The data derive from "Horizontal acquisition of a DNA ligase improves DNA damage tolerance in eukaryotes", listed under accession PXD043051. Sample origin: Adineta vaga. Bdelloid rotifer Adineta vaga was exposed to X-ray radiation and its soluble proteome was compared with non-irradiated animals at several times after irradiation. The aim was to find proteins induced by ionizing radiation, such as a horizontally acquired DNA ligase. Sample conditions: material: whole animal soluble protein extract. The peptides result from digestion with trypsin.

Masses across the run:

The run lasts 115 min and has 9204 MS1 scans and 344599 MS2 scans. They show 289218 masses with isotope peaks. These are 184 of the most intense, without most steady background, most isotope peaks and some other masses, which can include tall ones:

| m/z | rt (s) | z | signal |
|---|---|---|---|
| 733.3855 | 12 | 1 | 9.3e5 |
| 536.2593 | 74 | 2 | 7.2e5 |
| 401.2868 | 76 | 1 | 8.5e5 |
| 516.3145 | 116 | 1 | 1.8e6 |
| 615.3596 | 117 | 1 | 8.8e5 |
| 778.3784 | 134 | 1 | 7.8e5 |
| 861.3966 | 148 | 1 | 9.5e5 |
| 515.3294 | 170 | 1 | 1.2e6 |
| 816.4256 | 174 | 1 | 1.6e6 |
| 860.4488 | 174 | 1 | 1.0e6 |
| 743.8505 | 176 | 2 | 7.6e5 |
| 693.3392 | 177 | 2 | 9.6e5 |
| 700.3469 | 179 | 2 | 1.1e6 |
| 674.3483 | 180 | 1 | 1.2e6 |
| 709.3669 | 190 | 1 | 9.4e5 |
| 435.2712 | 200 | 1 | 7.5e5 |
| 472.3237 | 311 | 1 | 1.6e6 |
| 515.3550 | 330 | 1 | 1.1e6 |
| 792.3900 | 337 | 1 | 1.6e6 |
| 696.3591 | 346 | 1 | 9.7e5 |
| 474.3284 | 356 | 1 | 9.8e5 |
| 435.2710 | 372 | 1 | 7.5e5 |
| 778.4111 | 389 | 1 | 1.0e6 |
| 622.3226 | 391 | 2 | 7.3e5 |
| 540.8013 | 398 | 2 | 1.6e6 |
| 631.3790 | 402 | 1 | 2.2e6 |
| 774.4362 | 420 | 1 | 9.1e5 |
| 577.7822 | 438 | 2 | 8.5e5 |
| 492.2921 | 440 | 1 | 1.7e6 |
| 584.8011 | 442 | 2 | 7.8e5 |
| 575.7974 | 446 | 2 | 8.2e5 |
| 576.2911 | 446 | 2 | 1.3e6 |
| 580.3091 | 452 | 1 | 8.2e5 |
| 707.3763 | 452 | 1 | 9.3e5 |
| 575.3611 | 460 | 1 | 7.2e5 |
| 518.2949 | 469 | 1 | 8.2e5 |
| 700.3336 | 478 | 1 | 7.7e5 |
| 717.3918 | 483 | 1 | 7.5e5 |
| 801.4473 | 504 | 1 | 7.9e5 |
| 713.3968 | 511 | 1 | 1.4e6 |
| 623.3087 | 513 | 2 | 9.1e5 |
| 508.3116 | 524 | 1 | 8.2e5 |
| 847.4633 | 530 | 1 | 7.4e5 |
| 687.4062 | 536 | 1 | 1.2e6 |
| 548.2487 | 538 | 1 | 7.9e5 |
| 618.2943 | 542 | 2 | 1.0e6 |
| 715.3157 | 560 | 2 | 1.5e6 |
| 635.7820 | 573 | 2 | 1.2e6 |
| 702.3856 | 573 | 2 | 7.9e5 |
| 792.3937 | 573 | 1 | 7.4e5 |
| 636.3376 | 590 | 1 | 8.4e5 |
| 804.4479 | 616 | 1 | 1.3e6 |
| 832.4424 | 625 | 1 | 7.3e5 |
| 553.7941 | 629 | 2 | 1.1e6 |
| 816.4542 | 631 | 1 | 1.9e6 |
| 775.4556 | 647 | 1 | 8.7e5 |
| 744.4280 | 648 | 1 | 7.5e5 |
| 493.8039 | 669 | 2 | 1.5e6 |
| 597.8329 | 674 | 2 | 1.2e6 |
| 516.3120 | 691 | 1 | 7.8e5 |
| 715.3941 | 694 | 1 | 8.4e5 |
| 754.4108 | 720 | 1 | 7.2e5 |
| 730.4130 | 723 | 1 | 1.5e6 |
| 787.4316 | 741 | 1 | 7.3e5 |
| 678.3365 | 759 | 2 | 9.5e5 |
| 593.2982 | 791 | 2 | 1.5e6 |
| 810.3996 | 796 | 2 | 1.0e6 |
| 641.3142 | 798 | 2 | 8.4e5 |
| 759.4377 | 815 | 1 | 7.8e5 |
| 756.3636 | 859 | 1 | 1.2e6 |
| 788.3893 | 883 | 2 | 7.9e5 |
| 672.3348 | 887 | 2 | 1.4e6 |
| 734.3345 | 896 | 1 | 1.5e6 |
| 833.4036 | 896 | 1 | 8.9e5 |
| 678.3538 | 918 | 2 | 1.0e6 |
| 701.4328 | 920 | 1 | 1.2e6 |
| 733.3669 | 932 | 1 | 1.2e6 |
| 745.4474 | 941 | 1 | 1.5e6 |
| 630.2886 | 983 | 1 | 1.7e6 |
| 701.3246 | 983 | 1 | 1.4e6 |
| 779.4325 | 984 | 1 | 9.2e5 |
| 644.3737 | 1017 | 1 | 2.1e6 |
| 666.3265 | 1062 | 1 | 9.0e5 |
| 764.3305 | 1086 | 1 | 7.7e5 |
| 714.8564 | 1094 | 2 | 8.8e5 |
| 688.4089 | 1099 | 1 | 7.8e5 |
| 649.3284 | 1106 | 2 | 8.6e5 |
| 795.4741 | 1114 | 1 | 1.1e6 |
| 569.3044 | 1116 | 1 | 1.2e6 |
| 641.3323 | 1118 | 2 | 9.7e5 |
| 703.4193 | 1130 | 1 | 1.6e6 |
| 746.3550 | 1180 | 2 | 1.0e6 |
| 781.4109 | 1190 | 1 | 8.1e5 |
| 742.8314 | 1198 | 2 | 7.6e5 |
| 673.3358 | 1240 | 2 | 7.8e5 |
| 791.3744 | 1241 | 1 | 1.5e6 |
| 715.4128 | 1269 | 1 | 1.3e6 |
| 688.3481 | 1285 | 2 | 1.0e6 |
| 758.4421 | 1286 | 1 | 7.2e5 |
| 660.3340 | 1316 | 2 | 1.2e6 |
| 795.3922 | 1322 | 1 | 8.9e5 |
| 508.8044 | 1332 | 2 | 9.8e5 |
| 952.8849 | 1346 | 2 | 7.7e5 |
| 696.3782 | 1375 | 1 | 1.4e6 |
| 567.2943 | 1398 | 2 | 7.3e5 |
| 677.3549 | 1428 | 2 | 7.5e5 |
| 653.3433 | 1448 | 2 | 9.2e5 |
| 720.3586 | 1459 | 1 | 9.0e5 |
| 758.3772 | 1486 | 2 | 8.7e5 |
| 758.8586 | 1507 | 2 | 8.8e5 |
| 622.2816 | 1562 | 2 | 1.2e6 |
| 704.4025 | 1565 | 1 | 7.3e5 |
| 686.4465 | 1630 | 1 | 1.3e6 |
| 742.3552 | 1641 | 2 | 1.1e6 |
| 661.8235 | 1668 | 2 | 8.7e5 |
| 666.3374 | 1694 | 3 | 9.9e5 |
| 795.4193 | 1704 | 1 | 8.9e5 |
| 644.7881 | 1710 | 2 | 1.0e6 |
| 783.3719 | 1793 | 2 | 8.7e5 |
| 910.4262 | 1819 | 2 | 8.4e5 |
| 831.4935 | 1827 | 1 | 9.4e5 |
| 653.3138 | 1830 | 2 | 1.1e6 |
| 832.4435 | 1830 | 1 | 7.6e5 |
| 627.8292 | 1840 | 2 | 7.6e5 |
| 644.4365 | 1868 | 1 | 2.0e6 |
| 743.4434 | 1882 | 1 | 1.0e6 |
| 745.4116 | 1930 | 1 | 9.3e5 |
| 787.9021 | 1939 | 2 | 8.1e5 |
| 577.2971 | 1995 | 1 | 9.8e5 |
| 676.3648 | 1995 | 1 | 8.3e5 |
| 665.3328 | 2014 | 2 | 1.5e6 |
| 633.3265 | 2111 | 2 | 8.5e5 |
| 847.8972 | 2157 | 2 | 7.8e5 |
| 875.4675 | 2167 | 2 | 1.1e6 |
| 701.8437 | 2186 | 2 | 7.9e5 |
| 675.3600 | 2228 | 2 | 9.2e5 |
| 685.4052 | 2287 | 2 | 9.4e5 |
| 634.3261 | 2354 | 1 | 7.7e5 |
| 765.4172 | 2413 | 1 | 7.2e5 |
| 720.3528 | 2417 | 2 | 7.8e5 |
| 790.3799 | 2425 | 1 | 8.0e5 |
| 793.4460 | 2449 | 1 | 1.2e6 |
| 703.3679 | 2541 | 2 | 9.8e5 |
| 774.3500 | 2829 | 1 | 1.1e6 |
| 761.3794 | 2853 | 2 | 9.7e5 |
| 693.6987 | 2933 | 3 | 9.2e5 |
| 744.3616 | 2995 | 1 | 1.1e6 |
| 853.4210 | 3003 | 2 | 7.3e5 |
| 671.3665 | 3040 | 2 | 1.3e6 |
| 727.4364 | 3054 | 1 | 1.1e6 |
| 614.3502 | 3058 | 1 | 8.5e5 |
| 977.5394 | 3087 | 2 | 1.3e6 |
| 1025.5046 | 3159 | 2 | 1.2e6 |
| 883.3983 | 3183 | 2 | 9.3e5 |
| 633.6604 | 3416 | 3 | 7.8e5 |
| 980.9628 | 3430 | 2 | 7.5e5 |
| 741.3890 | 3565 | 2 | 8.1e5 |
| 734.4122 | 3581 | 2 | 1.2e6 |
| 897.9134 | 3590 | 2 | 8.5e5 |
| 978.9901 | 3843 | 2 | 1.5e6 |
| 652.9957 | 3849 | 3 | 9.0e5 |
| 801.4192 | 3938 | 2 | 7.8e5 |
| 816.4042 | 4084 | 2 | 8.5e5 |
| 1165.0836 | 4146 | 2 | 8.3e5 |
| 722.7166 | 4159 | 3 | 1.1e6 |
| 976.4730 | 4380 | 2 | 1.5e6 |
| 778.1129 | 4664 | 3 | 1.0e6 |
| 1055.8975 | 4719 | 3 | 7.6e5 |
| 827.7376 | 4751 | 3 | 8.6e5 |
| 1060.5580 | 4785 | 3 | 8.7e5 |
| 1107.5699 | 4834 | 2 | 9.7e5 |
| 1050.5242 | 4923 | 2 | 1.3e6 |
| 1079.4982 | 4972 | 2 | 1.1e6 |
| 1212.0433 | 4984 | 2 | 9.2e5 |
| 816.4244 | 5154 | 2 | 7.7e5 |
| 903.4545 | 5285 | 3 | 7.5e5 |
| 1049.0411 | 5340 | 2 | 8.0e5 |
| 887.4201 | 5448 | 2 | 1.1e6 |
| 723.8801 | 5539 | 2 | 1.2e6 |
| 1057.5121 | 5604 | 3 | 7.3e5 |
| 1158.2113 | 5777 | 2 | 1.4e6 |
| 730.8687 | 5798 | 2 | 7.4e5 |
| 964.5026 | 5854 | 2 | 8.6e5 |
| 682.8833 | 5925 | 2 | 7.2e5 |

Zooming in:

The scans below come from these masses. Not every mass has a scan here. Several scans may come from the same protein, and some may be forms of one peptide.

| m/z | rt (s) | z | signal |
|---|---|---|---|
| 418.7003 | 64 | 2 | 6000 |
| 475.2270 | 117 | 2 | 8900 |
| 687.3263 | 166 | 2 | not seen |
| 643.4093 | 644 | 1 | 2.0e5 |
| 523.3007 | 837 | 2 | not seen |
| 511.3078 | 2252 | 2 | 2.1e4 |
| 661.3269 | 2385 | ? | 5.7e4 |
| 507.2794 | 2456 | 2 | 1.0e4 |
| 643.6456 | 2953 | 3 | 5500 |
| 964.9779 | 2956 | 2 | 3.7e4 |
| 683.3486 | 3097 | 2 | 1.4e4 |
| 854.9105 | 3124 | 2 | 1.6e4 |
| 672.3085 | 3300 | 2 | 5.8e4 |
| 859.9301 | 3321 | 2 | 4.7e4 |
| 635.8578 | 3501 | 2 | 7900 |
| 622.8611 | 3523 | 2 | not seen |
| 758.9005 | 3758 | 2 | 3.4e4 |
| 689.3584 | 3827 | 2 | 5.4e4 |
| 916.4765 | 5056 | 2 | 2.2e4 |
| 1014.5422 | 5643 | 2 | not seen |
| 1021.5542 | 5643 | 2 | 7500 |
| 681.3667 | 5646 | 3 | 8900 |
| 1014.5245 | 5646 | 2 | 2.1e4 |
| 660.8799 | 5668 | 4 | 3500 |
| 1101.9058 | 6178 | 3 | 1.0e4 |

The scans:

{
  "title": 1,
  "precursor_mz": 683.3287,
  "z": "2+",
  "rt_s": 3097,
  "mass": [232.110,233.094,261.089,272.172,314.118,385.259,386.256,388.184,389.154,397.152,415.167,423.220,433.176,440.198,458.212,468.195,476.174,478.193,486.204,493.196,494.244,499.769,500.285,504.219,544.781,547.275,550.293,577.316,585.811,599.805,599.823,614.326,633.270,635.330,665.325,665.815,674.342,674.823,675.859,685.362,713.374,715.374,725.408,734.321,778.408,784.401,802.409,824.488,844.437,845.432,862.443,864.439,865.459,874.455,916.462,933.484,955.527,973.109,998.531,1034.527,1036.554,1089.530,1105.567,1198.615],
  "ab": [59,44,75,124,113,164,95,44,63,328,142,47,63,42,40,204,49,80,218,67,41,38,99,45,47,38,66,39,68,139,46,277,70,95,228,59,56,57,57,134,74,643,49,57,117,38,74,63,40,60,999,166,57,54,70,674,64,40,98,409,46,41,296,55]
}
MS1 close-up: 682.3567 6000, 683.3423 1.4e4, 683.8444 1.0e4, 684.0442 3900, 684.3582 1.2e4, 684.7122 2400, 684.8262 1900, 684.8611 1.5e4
Matched peaks:
272.17: y2
385.26: y3
500.29: y4
614.33: y5
715.37: y6
862.44: y7
933.48: y8
1034.53: y9
1105.57: y10
261.09: b2
433.18: b4
504.22: b5
844.44: y7-H2O
916.46: y8-NH3
314.12: b3-H2O
415.17: b4-H2O
486.20: b5-H2O
633.27: b6-H2O
734.32: b7-H2O
233.09: a2
478.19: FTND internal
Peptide call: EMATAFTNDIPR
Confidence: 0.99
Alternatives: nothing close

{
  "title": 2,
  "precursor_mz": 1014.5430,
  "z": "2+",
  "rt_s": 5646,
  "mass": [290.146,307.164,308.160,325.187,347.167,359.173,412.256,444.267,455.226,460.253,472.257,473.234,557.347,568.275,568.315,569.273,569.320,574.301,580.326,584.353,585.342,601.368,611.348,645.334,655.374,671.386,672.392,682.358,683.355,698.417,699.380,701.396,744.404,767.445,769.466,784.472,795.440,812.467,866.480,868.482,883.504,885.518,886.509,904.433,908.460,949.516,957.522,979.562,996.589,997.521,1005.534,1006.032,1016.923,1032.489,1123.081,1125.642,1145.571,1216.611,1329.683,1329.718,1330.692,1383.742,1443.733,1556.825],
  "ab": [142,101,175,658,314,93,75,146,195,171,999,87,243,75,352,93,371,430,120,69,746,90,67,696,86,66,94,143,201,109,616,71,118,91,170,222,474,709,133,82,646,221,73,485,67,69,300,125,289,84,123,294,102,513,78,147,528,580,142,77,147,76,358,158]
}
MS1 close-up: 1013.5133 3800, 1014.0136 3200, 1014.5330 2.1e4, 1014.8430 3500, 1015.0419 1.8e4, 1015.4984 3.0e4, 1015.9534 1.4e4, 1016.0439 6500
Matched peaks:
290.15: y2
347.17: y3
460.25: y4
574.30: y5
645.33: y6
744.40: y7
904.43: y8
1032.49: y9
1145.57: y10
1216.61: y11
1329.68: y12
1443.73: y13
1556.83: y14
957.52: y17++
325.19: b3
472.26: b4
585.34: b5
699.38: b6
812.47: b7
883.50: b8
996.59: b9
1383.74: b12
308.16: b3-NH3
455.23: b4-NH3
568.32: b5-NH3
682.36: b6-NH3
795.44: b7-NH3
866.48: b8-NH3
979.56: b9-NH3
557.35: a5
671.39: a6
784.47: a7
1005.53: precursor-H2O++
1006.03: precursor-NH3++
412.26: INLA internal
1330.69: y12 isotope
Peptide call: NPIFINLALQC(cam)VANIGDR
Confidence: 0.99
Alternatives: nothing close

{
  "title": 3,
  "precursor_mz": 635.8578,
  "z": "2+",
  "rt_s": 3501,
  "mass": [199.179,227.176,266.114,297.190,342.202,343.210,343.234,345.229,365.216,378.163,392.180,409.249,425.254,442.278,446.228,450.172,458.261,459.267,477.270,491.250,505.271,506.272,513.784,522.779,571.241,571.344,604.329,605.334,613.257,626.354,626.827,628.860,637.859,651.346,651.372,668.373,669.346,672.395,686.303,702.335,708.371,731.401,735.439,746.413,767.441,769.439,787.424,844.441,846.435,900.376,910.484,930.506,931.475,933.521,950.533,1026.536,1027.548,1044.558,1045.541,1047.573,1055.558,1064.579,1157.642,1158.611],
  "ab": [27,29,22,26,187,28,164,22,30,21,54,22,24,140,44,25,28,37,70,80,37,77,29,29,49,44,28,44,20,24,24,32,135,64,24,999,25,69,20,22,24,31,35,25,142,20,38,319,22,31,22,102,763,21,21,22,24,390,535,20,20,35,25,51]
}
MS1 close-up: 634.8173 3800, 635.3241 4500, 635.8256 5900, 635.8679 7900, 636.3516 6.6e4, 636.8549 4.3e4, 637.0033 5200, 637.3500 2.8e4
Matched peaks:
343.23: y3
458.26: y4
571.34: y5
672.40: y6
787.42: y7
844.44: y8
931.48: y9
1044.56: y10
522.78: y10++
1157.64: y11
227.18: b2
1026.54: y10-H2O
910.48: b9-H2O
199.18: a2
1027.55: y10-H2O isotope
Peptide call: LLISGDTIDPVK
Confidence: 0.90
Alternatives: nothing close

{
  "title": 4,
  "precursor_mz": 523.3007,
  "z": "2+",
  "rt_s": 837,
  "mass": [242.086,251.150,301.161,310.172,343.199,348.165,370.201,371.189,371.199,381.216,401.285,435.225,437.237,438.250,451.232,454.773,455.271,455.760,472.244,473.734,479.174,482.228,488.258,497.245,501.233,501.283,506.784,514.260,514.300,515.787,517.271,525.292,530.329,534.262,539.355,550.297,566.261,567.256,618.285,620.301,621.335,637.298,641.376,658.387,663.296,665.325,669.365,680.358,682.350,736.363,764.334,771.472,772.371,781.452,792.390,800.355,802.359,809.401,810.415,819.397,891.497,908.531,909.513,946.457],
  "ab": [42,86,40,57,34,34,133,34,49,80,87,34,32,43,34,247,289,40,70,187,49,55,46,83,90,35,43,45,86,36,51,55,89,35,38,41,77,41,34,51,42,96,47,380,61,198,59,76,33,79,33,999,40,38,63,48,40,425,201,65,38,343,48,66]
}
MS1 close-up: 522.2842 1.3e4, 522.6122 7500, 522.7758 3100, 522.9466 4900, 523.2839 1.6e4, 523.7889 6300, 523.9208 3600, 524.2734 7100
Matched peaks:
401.29: y3
530.33: y4
658.39: y5
771.47: y6
908.53: y7
454.77: y7++
891.50: y7-NH3
370.20: b3-H2O
371.19: b6-NH3++
Peptide call: HHIQEILR
Confidence: 0.80
Alternatives: nothing close
Another precursor seems to contribute: VHEALDAYK (2+, m/z 523.27): y3 381.22, b5 550.30, b6 665.33, y6 680.36, b7 736.36, y7 809.40, y8 946.46

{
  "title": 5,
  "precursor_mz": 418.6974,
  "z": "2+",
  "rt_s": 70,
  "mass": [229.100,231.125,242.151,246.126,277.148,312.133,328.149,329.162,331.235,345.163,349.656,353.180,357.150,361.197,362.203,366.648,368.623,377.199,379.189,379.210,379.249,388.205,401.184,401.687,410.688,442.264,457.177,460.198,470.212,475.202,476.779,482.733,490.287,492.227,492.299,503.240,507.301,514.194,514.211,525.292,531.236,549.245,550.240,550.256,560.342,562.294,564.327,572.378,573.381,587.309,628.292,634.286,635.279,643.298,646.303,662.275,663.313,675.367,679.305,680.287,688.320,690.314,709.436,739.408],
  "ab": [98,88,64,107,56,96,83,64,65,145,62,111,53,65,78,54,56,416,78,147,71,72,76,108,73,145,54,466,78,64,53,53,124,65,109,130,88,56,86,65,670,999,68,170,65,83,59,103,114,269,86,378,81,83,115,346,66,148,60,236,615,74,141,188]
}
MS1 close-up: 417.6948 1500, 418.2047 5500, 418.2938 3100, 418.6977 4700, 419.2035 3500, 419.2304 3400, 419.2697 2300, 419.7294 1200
Matched peaks:
377.20: y3
492.23: y4
549.25: y5
353.18: y6++
460.20: b4
531.24: b5
662.28: b6
475.20: y4-NH3
688.32: y6-NH3
328.15: b3-NH3
514.21: b5-NH3
503.24: a5
634.29: a6
Peptide call: MRGDAMR
Confidence: 0.95
Alternatives: nothing close

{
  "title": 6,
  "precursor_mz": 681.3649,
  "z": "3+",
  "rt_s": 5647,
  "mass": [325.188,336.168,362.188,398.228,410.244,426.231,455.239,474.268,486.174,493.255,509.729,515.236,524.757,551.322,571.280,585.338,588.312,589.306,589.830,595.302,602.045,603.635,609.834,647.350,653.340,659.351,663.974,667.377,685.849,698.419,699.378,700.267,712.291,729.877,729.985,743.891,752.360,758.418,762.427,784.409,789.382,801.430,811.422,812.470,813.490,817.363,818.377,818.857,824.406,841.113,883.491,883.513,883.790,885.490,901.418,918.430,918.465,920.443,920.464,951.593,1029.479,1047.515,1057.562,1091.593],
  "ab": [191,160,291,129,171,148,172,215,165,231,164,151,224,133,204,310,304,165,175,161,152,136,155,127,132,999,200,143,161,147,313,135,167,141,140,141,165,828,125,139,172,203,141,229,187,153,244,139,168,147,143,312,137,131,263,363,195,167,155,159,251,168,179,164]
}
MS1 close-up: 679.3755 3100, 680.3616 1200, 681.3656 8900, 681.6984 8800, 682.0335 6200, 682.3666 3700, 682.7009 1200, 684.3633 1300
Matched peaks:
474.27: y4
588.31: y5
659.35: y6
758.42: y7
325.19: b3
585.34: b5
699.38: b6
812.47: b7
883.51: b8
571.28: y5-NH3
901.42: y8-NH3
1029.48: y9-NH3
515.24: y9-NH3++
Peptide call: NPIFINLALQC(cam)VANIGER
Confidence: 0.99
Alternatives: nothing close

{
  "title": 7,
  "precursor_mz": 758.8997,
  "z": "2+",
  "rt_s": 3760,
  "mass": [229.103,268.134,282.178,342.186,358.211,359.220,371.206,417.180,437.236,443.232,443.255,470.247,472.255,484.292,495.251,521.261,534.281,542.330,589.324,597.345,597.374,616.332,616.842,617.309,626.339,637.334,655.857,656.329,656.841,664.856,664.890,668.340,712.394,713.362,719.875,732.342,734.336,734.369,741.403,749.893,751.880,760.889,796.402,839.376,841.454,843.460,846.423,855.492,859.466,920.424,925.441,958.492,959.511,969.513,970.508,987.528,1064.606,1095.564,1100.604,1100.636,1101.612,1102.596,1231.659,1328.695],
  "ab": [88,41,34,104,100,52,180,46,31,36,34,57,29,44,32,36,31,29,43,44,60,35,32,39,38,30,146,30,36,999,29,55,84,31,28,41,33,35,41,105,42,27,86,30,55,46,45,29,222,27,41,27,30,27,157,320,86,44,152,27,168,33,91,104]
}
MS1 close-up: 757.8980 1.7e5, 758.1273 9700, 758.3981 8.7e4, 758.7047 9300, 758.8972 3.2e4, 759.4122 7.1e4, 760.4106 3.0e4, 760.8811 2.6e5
Matched peaks:
371.21: y3
484.29: y4
597.37: y5
712.39: y6
859.47: y7
987.53: y8
1100.60: y9
1231.66: y10
616.33: y10++
1328.70: y11
664.86: y11++
417.18: b4
920.42: b8
841.45: y7-H2O
969.51: y8-H2O
970.51: y8-NH3
655.86: y11-H2O++
656.33: y11-NH3++
268.13: b3-H2O
749.89: precursor-H2O++
229.10: PM internal
342.19: PMI internal
443.23: TPMI internal
470.25: PMIQ internal
617.31: PMIQF internal
732.34: PMIQFN(deam) internal
1101.61: y9 isotope
Peptide call: STPMIQFN(deam)LLHSK
Confidence: 0.99
Alternatives: nothing close

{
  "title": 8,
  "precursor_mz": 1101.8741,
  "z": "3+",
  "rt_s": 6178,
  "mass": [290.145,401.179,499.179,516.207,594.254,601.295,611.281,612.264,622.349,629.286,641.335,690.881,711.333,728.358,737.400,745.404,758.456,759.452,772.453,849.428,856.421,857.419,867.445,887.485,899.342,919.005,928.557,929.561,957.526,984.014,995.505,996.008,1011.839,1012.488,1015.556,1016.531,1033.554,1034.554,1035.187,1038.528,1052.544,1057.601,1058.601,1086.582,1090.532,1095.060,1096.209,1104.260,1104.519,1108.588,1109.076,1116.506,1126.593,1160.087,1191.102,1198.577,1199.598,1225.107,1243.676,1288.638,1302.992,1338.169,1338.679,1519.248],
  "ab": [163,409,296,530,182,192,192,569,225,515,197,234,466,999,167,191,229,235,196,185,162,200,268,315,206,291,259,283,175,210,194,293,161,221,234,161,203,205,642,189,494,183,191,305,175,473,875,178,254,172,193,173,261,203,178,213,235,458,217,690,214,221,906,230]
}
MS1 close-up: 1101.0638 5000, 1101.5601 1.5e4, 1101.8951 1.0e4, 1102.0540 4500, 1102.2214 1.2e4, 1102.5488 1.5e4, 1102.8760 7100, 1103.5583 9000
Matched peaks:
849.43: y14++
1160.09: y19++
1288.64: y21++
1338.17: y22++
401.18: b4
516.21: b5
629.29: b6
728.36: b7
856.42: b8
1116.51: b10
499.18: b5-NH3
611.28: b6-H2O
612.26: b6-NH3
711.33: b7-NH3
601.30: a6
1096.21: precursor-NH3+++
Peptide call: SNAQDLVQEMLTYLETADYTIREEMVLK
Confidence: 0.90
Alternatives: nothing close

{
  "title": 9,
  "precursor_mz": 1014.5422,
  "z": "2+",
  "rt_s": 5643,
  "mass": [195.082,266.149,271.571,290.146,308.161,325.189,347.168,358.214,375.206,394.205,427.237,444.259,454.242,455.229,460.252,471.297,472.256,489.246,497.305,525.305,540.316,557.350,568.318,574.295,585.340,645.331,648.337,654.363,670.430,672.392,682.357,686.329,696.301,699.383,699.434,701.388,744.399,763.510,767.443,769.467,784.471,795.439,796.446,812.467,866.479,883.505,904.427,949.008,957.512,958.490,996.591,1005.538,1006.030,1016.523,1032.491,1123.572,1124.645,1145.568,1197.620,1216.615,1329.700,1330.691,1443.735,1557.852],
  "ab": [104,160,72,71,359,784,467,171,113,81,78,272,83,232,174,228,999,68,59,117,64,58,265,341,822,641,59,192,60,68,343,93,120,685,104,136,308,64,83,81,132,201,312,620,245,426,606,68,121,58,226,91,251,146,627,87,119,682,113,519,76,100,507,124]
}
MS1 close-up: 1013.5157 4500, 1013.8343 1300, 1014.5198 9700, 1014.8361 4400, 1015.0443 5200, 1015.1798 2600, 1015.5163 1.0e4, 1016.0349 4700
Same precursor as scan 2 and at about the same time. Recurring here: scan 2's y7, y8, y9, y10, y11, y12, y13 and y17++.
Matched peaks:
290.15: y2
347.17: y3
460.25: y4
574.30: y5
645.33: y6
744.40: y7
904.43: y8
1032.49: y9
1145.57: y10
1216.62: y11
1329.70: y12
1443.74: y13
957.51: y17++
325.19: b3
472.26: b4
585.34: b5
699.38: b6
812.47: b7
883.51: b8
996.59: b9
1124.65: b10
949.01: y17-NH3++
308.16: b3-NH3
454.24: b4-H2O
455.23: b4-NH3
568.32: b5-NH3
682.36: b6-NH3
795.44: b7-NH3
866.48: b8-NH3
444.26: a4
784.47: a7
1005.54: precursor-H2O++
1006.03: precursor-NH3++
358.21: PIF internal
471.30: PIFI internal
Peptide call: NPIFINLALQC(cam)VANIGDR
Confidence: 0.99
Alternatives: nothing close

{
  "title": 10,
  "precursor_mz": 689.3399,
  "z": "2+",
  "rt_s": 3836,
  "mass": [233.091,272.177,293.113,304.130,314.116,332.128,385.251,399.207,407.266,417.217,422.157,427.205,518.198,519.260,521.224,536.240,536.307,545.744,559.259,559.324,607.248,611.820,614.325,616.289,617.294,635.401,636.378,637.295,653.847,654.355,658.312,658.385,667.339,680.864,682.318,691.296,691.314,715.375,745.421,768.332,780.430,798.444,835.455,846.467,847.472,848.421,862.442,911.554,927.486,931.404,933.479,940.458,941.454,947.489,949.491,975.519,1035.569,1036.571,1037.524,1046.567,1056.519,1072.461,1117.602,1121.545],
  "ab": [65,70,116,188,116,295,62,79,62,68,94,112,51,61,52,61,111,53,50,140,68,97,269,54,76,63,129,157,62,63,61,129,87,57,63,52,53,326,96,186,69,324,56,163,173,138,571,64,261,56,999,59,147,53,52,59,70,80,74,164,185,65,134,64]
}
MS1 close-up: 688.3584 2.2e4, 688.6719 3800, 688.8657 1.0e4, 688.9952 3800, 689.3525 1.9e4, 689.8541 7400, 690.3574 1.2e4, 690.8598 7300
Matched peaks:
385.25: y3
614.33: y5
715.38: y6
862.44: y7
933.48: y8
1046.57: y9
1117.60: y10
332.13: b3
314.12: b3-H2O
427.21: b4-H2O
304.13: a3
Peptide call: EMAIAFTNDIPR
Confidence: 0.90
Alternatives: nothing close
Another precursor seems to contribute: HLDAAEMYGTETSIGEALR (3+, m/z 688.66): b6 637.30, y6 658.39, y7 745.42, b7 768.33, y8 846.47, b8 931.40

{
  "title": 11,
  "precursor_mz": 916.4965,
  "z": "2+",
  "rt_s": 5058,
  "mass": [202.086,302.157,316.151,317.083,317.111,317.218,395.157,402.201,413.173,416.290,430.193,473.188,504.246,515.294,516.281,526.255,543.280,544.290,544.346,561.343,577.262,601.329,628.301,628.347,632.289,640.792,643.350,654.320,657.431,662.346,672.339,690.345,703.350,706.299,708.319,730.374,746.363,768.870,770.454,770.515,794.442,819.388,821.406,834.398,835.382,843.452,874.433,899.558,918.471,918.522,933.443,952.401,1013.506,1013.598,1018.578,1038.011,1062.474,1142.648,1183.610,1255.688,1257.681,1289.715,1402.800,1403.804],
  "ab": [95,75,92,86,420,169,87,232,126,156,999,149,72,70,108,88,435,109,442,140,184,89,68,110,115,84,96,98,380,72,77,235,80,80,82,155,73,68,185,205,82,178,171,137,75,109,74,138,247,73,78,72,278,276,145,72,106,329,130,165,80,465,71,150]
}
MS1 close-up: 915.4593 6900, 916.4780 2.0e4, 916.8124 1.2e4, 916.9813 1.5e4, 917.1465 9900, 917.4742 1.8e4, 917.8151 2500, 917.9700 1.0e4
Matched peaks:
317.22: y3
416.29: y4
544.35: y5
657.43: y6
770.52: y7
899.56: y8
1013.60: y9
1142.65: y10
1289.72: y11
1402.80: y12
317.11: b3
430.19: b4
543.28: b5
690.35: b6
819.39: b7
933.44: b8
1062.47: b9
413.17: b4-NH3
526.26: b5-NH3
672.34: b6-H2O
402.20: a4
316.15: SDI internal
504.25: IFEN internal
Peptide call: NSDIIFENELIQVGIK
Confidence: 0.99
Alternatives: nothing close

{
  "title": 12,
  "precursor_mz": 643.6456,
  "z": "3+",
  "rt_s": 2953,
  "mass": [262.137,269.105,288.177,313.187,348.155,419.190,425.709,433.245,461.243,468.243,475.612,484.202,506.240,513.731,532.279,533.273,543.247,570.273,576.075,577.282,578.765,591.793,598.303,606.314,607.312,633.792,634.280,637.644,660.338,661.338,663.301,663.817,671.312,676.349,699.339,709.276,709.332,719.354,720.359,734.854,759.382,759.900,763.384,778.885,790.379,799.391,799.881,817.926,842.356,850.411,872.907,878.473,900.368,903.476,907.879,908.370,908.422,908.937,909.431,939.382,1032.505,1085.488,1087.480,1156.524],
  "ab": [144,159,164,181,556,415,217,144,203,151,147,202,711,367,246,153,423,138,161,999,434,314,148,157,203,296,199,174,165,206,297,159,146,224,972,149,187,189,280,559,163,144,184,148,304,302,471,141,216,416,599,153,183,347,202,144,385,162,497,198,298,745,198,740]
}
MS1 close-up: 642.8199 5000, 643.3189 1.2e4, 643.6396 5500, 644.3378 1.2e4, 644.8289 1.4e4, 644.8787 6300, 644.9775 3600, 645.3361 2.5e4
Matched peaks:
1085.49: y9
543.25: y9++
1156.52: y10
578.77: y10++
699.34: y12++
734.85: y13++
872.91: y15++
908.42: y16++
461.24: b4
532.28: b5
900.37: y7-NH3
633.79: y11-H2O++
634.28: y11-NH3++
790.38: y14-H2O++
433.25: a4
637.64: precursor-H2O+++
313.19: ALQ internal
348.16: AFE internal
419.19: AFEA internal
709.28: PAC(cam)HEN internal
Peptide call: IAFEALQAPAC(cam)HENMVK
Confidence: 0.90
Alternatives: nothing close

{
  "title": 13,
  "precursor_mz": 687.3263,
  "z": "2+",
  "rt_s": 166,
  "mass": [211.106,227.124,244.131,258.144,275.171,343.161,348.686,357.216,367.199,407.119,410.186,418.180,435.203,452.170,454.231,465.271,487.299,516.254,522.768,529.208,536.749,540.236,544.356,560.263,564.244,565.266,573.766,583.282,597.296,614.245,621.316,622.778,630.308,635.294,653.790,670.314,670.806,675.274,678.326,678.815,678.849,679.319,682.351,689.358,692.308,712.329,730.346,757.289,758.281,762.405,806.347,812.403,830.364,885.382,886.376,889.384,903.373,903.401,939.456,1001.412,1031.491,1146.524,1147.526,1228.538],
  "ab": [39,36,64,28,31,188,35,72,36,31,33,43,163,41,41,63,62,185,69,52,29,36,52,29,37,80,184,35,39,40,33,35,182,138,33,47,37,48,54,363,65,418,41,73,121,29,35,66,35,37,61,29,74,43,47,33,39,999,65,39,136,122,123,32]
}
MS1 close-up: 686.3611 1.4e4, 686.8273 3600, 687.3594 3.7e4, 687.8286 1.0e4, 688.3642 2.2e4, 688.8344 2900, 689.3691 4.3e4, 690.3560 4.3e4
Matched peaks:
275.17: y2
435.20: y3
564.24: y4
692.31: y5
806.35: y6
903.40: y7
1031.49: y8
516.25: y8++
1146.52: y9
573.77: y9++
630.31: y10++
343.16: b3
682.35: b6
939.46: b8
258.14: y2-NH3
418.18: y3-NH3
675.27: y5-NH3
885.38: y7-H2O
886.38: y7-NH3
211.11: b2-NH3
454.23: b4-NH3
678.33: precursor-H2O++
678.82: precursor-NH3++
244.13: DK internal
357.22: LDK internal
679.32: precursor-NH3++ isotope
1147.53: y9 isotope
Peptide call: NLDKPNQEC(cam)QK
Confidence: 0.99
Alternatives: nothing close

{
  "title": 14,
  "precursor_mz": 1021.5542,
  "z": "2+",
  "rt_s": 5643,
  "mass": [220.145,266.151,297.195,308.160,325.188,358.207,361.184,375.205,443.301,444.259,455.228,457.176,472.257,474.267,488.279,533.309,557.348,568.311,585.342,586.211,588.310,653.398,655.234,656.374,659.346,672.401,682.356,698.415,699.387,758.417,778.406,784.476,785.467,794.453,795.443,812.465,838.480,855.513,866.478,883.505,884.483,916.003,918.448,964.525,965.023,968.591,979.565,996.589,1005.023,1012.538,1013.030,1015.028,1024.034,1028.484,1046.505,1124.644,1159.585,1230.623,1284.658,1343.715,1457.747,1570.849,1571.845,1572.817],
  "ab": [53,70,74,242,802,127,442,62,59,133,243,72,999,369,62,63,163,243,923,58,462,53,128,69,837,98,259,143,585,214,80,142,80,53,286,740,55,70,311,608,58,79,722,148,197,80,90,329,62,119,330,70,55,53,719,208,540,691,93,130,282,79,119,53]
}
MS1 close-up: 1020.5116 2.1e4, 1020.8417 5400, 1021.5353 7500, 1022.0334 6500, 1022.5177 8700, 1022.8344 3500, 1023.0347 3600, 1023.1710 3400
Same neutral mass as scan 6, at another charge and at about the same time. Shared peaks include scan 6's b5, b6, b7, b8, y4, y5, y6 and y7.
Matched peaks:
361.18: y3
474.27: y4
588.31: y5
659.35: y6
758.42: y7
918.45: y8
1046.51: y9
1159.59: y10
1230.62: y11
1343.72: y12
1457.75: y13
1570.85: y14
916.00: y16++
964.53: y17++
325.19: b3
472.26: b4
585.34: b5
699.39: b6
812.47: b7
883.51: b8
996.59: b9
1124.64: b10
1284.66: b11
1028.48: y9-H2O
308.16: b3-NH3
455.23: b4-NH3
568.31: b5-NH3
682.36: b6-NH3
794.45: b7-H2O
795.44: b7-NH3
866.48: b8-NH3
979.57: b9-NH3
297.20: a3
444.26: a4
557.35: a5
784.48: a7
855.51: a8
968.59: a9
1012.54: precursor-H2O++
1013.03: precursor-NH3++
375.21: FIN internal
965.02: y17++ isotope
1571.85: y14 isotope
Peptide call: NPIFINLALQC(cam)VANIGER
Confidence: 0.99
Alternatives: nothing close

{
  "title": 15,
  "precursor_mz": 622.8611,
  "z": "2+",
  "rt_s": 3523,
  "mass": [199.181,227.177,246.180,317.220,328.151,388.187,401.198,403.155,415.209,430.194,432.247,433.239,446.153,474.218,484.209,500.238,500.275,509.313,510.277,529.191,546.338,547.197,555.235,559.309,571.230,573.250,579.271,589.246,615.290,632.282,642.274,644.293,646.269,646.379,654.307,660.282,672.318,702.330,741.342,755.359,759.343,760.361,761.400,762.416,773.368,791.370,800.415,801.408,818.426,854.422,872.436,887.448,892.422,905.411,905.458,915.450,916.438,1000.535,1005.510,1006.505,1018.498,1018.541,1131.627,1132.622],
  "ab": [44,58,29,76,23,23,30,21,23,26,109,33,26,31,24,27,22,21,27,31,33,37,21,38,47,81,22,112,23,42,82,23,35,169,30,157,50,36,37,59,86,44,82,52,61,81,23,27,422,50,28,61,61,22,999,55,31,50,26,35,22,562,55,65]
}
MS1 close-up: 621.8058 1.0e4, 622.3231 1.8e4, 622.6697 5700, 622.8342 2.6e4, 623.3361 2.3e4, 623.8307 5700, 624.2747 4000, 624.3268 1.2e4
Matched peaks:
246.18: y2
317.22: y3
432.25: y4
646.38: y6
761.40: y7
818.43: y8
905.46: y9
1018.54: y10
1131.63: y11
227.18: b2
800.42: y8-H2O
801.41: y8-NH3
401.20: y8-NH3++
887.45: y9-H2O
1000.54: y10-H2O
199.18: a2
1132.62: y11 isotope
Peptide call: LLISGDTLDAVK
Confidence: 0.50
Alternatives: LLISGDTIDAVK (prob. 0.50)
Mass alone cannot separate the I and L versions.

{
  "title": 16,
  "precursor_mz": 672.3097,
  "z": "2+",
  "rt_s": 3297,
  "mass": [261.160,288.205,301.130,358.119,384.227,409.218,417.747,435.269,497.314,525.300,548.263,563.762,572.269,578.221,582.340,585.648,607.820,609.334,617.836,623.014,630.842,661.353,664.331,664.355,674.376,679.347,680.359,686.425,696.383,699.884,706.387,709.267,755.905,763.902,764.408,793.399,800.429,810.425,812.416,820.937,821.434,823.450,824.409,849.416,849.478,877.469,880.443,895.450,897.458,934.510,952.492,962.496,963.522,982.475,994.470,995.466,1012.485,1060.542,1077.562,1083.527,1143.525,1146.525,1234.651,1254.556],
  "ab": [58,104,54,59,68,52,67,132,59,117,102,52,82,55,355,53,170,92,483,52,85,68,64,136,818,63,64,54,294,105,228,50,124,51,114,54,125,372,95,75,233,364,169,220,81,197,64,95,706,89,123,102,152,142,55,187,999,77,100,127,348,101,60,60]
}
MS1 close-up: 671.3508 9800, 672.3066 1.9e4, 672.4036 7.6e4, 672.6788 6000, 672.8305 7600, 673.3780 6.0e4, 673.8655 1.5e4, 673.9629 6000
Matched peaks:
288.21: y2
435.27: y3
582.34: y4
696.38: y5
810.43: y6
897.46: y7
1012.49: y8
1143.53: y9
572.27: y9++
793.40: y6-NH3
994.47: y8-H2O
995.47: y8-NH3
1254.56: y10-H2O
Peptide call: AEMDSNNFFLR
Confidence: 0.99
Alternatives: nothing close
Another precursor seems to contribute: LFTSAYLQMNR (2+, m/z 672.34): b2 261.16, y4 548.26, y6 824.41, y7 895.45, y8 982.48, y9 1083.53

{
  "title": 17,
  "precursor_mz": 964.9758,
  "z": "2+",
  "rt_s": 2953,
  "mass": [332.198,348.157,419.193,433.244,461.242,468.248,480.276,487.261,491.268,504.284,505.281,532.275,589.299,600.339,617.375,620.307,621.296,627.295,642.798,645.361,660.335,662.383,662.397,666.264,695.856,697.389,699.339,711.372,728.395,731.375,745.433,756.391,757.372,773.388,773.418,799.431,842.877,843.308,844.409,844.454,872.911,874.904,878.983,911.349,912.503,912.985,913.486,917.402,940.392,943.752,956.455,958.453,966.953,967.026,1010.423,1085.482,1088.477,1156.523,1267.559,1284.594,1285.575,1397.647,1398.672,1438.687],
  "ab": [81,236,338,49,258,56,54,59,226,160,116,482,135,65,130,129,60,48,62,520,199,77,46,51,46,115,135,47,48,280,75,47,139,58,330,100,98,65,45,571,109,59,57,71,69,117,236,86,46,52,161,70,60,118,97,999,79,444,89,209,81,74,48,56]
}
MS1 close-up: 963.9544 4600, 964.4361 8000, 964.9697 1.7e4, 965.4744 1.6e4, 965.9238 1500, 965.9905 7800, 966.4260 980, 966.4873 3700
The same neutral mass as scan 12, at another charge and at about the same time. The peaks in common include that scan's b4, b5, y9, y10, y12++ and y15++.
Matched peaks:
491.27: y4
620.31: y5
757.37: y6
917.40: y7
1085.48: y9
1156.52: y10
1284.59: y11
642.80: y11++
1397.65: y12
699.34: y12++
872.91: y15++
332.20: b3
461.24: b4
532.28: b5
645.36: b6
773.42: b7
844.45: b8
1438.69: b13
1267.56: y11-NH3
756.39: b7-NH3
433.24: a4
504.28: a5
956.46: precursor-NH3++
348.16: AFE internal
419.19: AFEA internal
Peptide call: IAFEALQAPAC(cam)HENMVK
Confidence: 0.99
Alternatives: nothing close

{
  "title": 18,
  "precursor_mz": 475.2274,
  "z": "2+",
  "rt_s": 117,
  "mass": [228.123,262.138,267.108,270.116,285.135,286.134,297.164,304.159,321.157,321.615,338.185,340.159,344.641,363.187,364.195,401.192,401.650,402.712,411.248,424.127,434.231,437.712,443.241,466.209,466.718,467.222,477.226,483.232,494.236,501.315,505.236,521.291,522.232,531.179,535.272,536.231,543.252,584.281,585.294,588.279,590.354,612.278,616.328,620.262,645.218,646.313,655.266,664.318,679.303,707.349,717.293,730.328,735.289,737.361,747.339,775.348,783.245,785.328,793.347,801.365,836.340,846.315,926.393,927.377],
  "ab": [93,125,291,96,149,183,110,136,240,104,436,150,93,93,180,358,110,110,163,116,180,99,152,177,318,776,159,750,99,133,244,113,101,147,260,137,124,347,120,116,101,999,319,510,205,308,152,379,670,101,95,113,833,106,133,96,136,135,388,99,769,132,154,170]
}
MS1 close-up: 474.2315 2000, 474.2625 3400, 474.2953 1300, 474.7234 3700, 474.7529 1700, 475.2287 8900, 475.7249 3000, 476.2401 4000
Matched peaks:
338.19: y2
467.22: y3
679.30: y5
340.16: y5++
793.35: y6
483.23: b4
612.28: b5
775.35: b6
321.16: y2-NH3
466.21: b4-NH3
584.28: a5
466.72: precursor-NH3++
Peptide call: RNPDEYR
Confidence: 0.65
Alternatives: nothing close

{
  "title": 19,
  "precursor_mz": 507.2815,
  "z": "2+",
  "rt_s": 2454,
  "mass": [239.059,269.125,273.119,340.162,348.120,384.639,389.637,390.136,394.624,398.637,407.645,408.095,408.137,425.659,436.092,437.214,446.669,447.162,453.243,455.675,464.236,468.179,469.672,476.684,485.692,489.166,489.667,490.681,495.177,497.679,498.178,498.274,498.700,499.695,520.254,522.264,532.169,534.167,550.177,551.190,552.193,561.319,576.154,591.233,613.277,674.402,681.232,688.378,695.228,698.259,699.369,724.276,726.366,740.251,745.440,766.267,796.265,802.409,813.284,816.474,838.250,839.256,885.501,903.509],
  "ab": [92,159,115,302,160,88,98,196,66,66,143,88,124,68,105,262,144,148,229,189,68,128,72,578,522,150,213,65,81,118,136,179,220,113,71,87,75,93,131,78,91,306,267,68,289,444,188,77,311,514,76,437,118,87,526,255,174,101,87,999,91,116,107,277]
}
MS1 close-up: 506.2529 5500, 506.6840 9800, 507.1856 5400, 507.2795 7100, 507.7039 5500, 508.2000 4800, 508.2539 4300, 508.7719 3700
Matched peaks:
561.32: y4
674.40: y5
745.44: y6
816.47: y7
885.50: y8
269.13: b3
340.16: b4
453.24: b5
613.28: b6
726.37: b7
498.27: precursor-H2O++
Peptide call: QS(-h2o)AALC(cam)LLR
Confidence: 0.80
Alternatives: nothing close

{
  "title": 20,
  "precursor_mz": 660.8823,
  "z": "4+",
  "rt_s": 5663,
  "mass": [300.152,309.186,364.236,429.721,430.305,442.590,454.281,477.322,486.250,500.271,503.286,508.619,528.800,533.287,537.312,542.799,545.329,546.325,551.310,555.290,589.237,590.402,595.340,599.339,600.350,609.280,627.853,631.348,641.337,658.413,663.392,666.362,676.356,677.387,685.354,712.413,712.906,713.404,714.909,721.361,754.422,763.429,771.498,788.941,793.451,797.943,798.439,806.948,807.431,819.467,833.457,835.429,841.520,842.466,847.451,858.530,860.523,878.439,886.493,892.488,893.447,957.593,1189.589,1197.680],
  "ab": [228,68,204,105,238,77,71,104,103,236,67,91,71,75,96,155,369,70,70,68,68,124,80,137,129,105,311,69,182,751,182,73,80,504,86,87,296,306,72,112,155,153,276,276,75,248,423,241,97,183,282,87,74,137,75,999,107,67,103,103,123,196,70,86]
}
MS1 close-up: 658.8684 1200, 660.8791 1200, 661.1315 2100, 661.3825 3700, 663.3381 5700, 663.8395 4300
Matched peaks: nothing assigned
Peptide call: no reliable match

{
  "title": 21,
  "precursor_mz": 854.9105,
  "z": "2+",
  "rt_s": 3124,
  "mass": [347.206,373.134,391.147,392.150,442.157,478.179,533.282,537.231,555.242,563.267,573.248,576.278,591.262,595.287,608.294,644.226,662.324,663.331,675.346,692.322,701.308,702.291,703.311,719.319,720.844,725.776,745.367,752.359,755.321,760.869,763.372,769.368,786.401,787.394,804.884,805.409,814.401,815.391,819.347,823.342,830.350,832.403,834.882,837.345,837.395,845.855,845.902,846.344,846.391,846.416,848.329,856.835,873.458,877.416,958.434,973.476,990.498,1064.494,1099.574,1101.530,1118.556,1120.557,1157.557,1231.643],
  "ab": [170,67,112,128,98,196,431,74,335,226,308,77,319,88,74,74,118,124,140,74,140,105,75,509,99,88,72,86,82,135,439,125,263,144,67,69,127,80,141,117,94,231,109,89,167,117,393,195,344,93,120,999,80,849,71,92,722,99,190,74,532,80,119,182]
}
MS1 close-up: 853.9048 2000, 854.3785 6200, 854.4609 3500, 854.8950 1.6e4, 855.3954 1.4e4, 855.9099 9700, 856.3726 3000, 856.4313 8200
Matched peaks:
347.21: y3
533.28: y4
662.32: y5
763.37: y6
877.42: y7
990.50: y8
1118.56: y9
1231.64: y10
760.87: y13++
391.15: b4
478.18: b5
591.26: b6
719.32: b7
832.40: b8
745.37: y6-H2O
973.48: y8-NH3
1101.53: y9-NH3
752.36: y13-NH3++
373.13: b4-H2O
573.25: b6-H2O
701.31: b7-H2O
702.29: b7-NH3
563.27: a6
845.90: precursor-H2O++
846.39: precursor-NH3++
Peptide call: TSSDSLQLNTEWTAR
Confidence: 0.99
Alternatives: nothing close

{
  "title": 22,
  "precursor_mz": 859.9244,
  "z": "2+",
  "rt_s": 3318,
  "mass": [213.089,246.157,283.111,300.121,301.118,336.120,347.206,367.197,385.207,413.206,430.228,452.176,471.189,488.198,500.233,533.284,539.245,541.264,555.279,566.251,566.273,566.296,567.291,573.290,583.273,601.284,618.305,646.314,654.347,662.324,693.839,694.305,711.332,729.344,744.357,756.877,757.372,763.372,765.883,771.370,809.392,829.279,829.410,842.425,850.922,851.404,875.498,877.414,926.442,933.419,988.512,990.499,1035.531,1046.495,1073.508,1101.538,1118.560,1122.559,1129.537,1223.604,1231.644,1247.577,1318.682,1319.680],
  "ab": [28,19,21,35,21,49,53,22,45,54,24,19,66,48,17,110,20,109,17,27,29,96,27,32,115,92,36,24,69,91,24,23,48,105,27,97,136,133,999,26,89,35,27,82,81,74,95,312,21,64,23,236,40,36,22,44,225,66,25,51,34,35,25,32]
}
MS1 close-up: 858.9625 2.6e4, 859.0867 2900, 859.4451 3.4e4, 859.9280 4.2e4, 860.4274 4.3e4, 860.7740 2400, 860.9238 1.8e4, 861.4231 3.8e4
Matched peaks:
246.16: y2
347.21: y3
533.28: y4
662.32: y5
763.37: y6
877.41: y7
990.50: y8
1118.56: y9
1231.64: y10
1318.68: y11
765.88: y13++
809.39: y14++
488.20: b5
601.28: b6
729.34: b7
842.43: b8
1101.54: y9-NH3
756.88: y13-H2O++
757.37: y13-NH3++
583.27: b6-H2O
711.33: b7-H2O
573.29: a6
850.92: precursor-H2O++
851.40: precursor-NH3++
213.09: PD internal
300.12: SPD internal
413.21: PDSL internal
541.26: PDSLQ internal
654.35: PDSLQL internal
1319.68: y11 isotope
Peptide call: TSPDSLQLNTEWTAR
Confidence: 0.99
Alternatives: nothing close

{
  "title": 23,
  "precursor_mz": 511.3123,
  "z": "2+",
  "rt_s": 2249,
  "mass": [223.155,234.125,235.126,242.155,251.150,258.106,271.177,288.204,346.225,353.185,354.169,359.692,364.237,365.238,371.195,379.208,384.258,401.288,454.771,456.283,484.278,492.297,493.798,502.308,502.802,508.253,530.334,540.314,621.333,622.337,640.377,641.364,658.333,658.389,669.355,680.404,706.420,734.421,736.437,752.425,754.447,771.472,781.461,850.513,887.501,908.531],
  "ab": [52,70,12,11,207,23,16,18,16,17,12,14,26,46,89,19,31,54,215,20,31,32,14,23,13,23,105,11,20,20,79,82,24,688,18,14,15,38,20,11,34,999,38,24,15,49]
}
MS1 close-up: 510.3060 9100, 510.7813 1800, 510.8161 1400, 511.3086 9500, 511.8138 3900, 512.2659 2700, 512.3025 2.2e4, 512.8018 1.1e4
Matched peaks:
288.20: y2
401.29: y3
530.33: y4
658.39: y5
771.47: y6
908.53: y7
454.77: y7++
251.15: b2
364.24: b3
492.30: b4
621.33: b5
734.42: b6
271.18: y2-NH3
384.26: y3-NH3
640.38: y5-H2O
641.36: y5-NH3
754.45: y6-NH3
346.23: b3-H2O
223.16: a2
502.31: precursor-H2O++
502.80: precursor-NH3++
353.19: IQE-H2O internal
371.20: IQE internal
379.21: HIQ internal
484.28: IQEI internal
508.25: HIQE internal
Peptide call: LHIQEILR
Confidence: 0.99
Alternatives: nothing close

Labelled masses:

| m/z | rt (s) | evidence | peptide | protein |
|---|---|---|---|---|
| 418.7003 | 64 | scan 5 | MRGDAMR | a variant or close relative of AP-2 complex subunit alpha (A0A819F6N9) |
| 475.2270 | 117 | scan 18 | RNPDEYR (uncertain) | a variant or close relative of AP-2 complex subunit alpha (A0A819F6N9), if the peptide is right |
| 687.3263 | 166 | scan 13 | NLDKPNQEC(cam)QK | a variant or close relative of AP-2 complex subunit alpha (A0A819F6N9) |
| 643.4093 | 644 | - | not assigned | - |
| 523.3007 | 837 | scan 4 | HHIQEILR (uncertain) | a variant or close relative of AP-2 complex subunit alpha (A0A819F6N9), if the peptide is right |
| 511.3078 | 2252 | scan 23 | LHIQEILR | a variant or close relative of AP-2 complex subunit alpha (A0A819F6N9) |
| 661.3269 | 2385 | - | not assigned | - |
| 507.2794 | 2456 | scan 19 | QS(-h2o)AALC(cam)LLR (uncertain) | AP-2 complex subunit alpha (A0A819F6N9), if the peptide is right |
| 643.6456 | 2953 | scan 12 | IAFEALQAPAC(cam)HENMVK | a variant or close relative of AP-2 complex subunit alpha (A0A819F6N9) |
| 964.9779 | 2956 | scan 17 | IAFEALQAPAC(cam)HENMVK | a variant or close relative of AP-2 complex subunit alpha (A0A819F6N9) |
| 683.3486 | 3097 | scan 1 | EMATAFTNDIPR | a variant or close relative of AP-2 complex subunit alpha (A0A819F6N9) |
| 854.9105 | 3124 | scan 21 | TSSDSLQLNTEWTAR | a variant or close relative of AP-2 complex subunit alpha (A0A819F6N9) |
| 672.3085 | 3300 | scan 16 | AEMDSNNFFLR | a variant or close relative of AP-2 complex subunit alpha (A0A819F6N9) |
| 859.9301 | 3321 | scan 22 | TSPDSLQLNTEWTAR | AP-2 complex subunit alpha (A0A819F6N9) |
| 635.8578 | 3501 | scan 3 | LLISGDTIDPVK | AP-2 complex subunit alpha (A0A819F6N9) |
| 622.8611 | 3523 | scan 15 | LLISGDTLDAVK (I or L uncertain) | a variant or close relative of AP-2 complex subunit alpha (A0A819F6N9) |
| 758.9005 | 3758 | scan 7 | STPMIQFN(deam)LLHSK | a variant or close relative of AP-2 complex subunit alpha (A0A819F6N9) |
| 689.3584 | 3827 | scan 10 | EMAIAFTNDIPR | a variant or close relative of AP-2 complex subunit alpha (A0A819F6N9) |
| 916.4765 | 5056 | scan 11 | NSDIIFENELIQVGIK | a variant or close relative of AP-2 complex subunit alpha (A0A819F6N9) |
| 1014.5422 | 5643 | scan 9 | NPIFINLALQC(cam)VANIGDR | a variant or close relative of AP-2 complex subunit alpha (A0A819F6N9) |
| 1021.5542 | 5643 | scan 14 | NPIFINLALQC(cam)VANIGER | AP-2 complex subunit alpha (A0A819F6N9) |
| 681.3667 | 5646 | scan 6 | NPIFINLALQC(cam)VANIGER | AP-2 complex subunit alpha (A0A819F6N9) |
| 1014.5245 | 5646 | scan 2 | NPIFINLALQC(cam)VANIGDR | a variant or close relative of AP-2 complex subunit alpha (A0A819F6N9) |
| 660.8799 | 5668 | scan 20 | not assigned | - |
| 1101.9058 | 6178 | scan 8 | SNAQDLVQEMLTYLETADYTIREEMVLK | a variant or close relative of AP-2 complex subunit alpha (A0A819F6N9) |

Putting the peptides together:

- Scans 1, 2, 3, 5, 6, 7, 8, 9, 10, 11, 12, 13, 14, 15, 16, 17, 21, 22 and 23: 16 peptides of AP-2 complex subunit alpha (OKA104_LOCUS22132, A0A819F6N9, Adineta steineri) or of its close relatives. Scans 4, 18 and 19 may belong here too.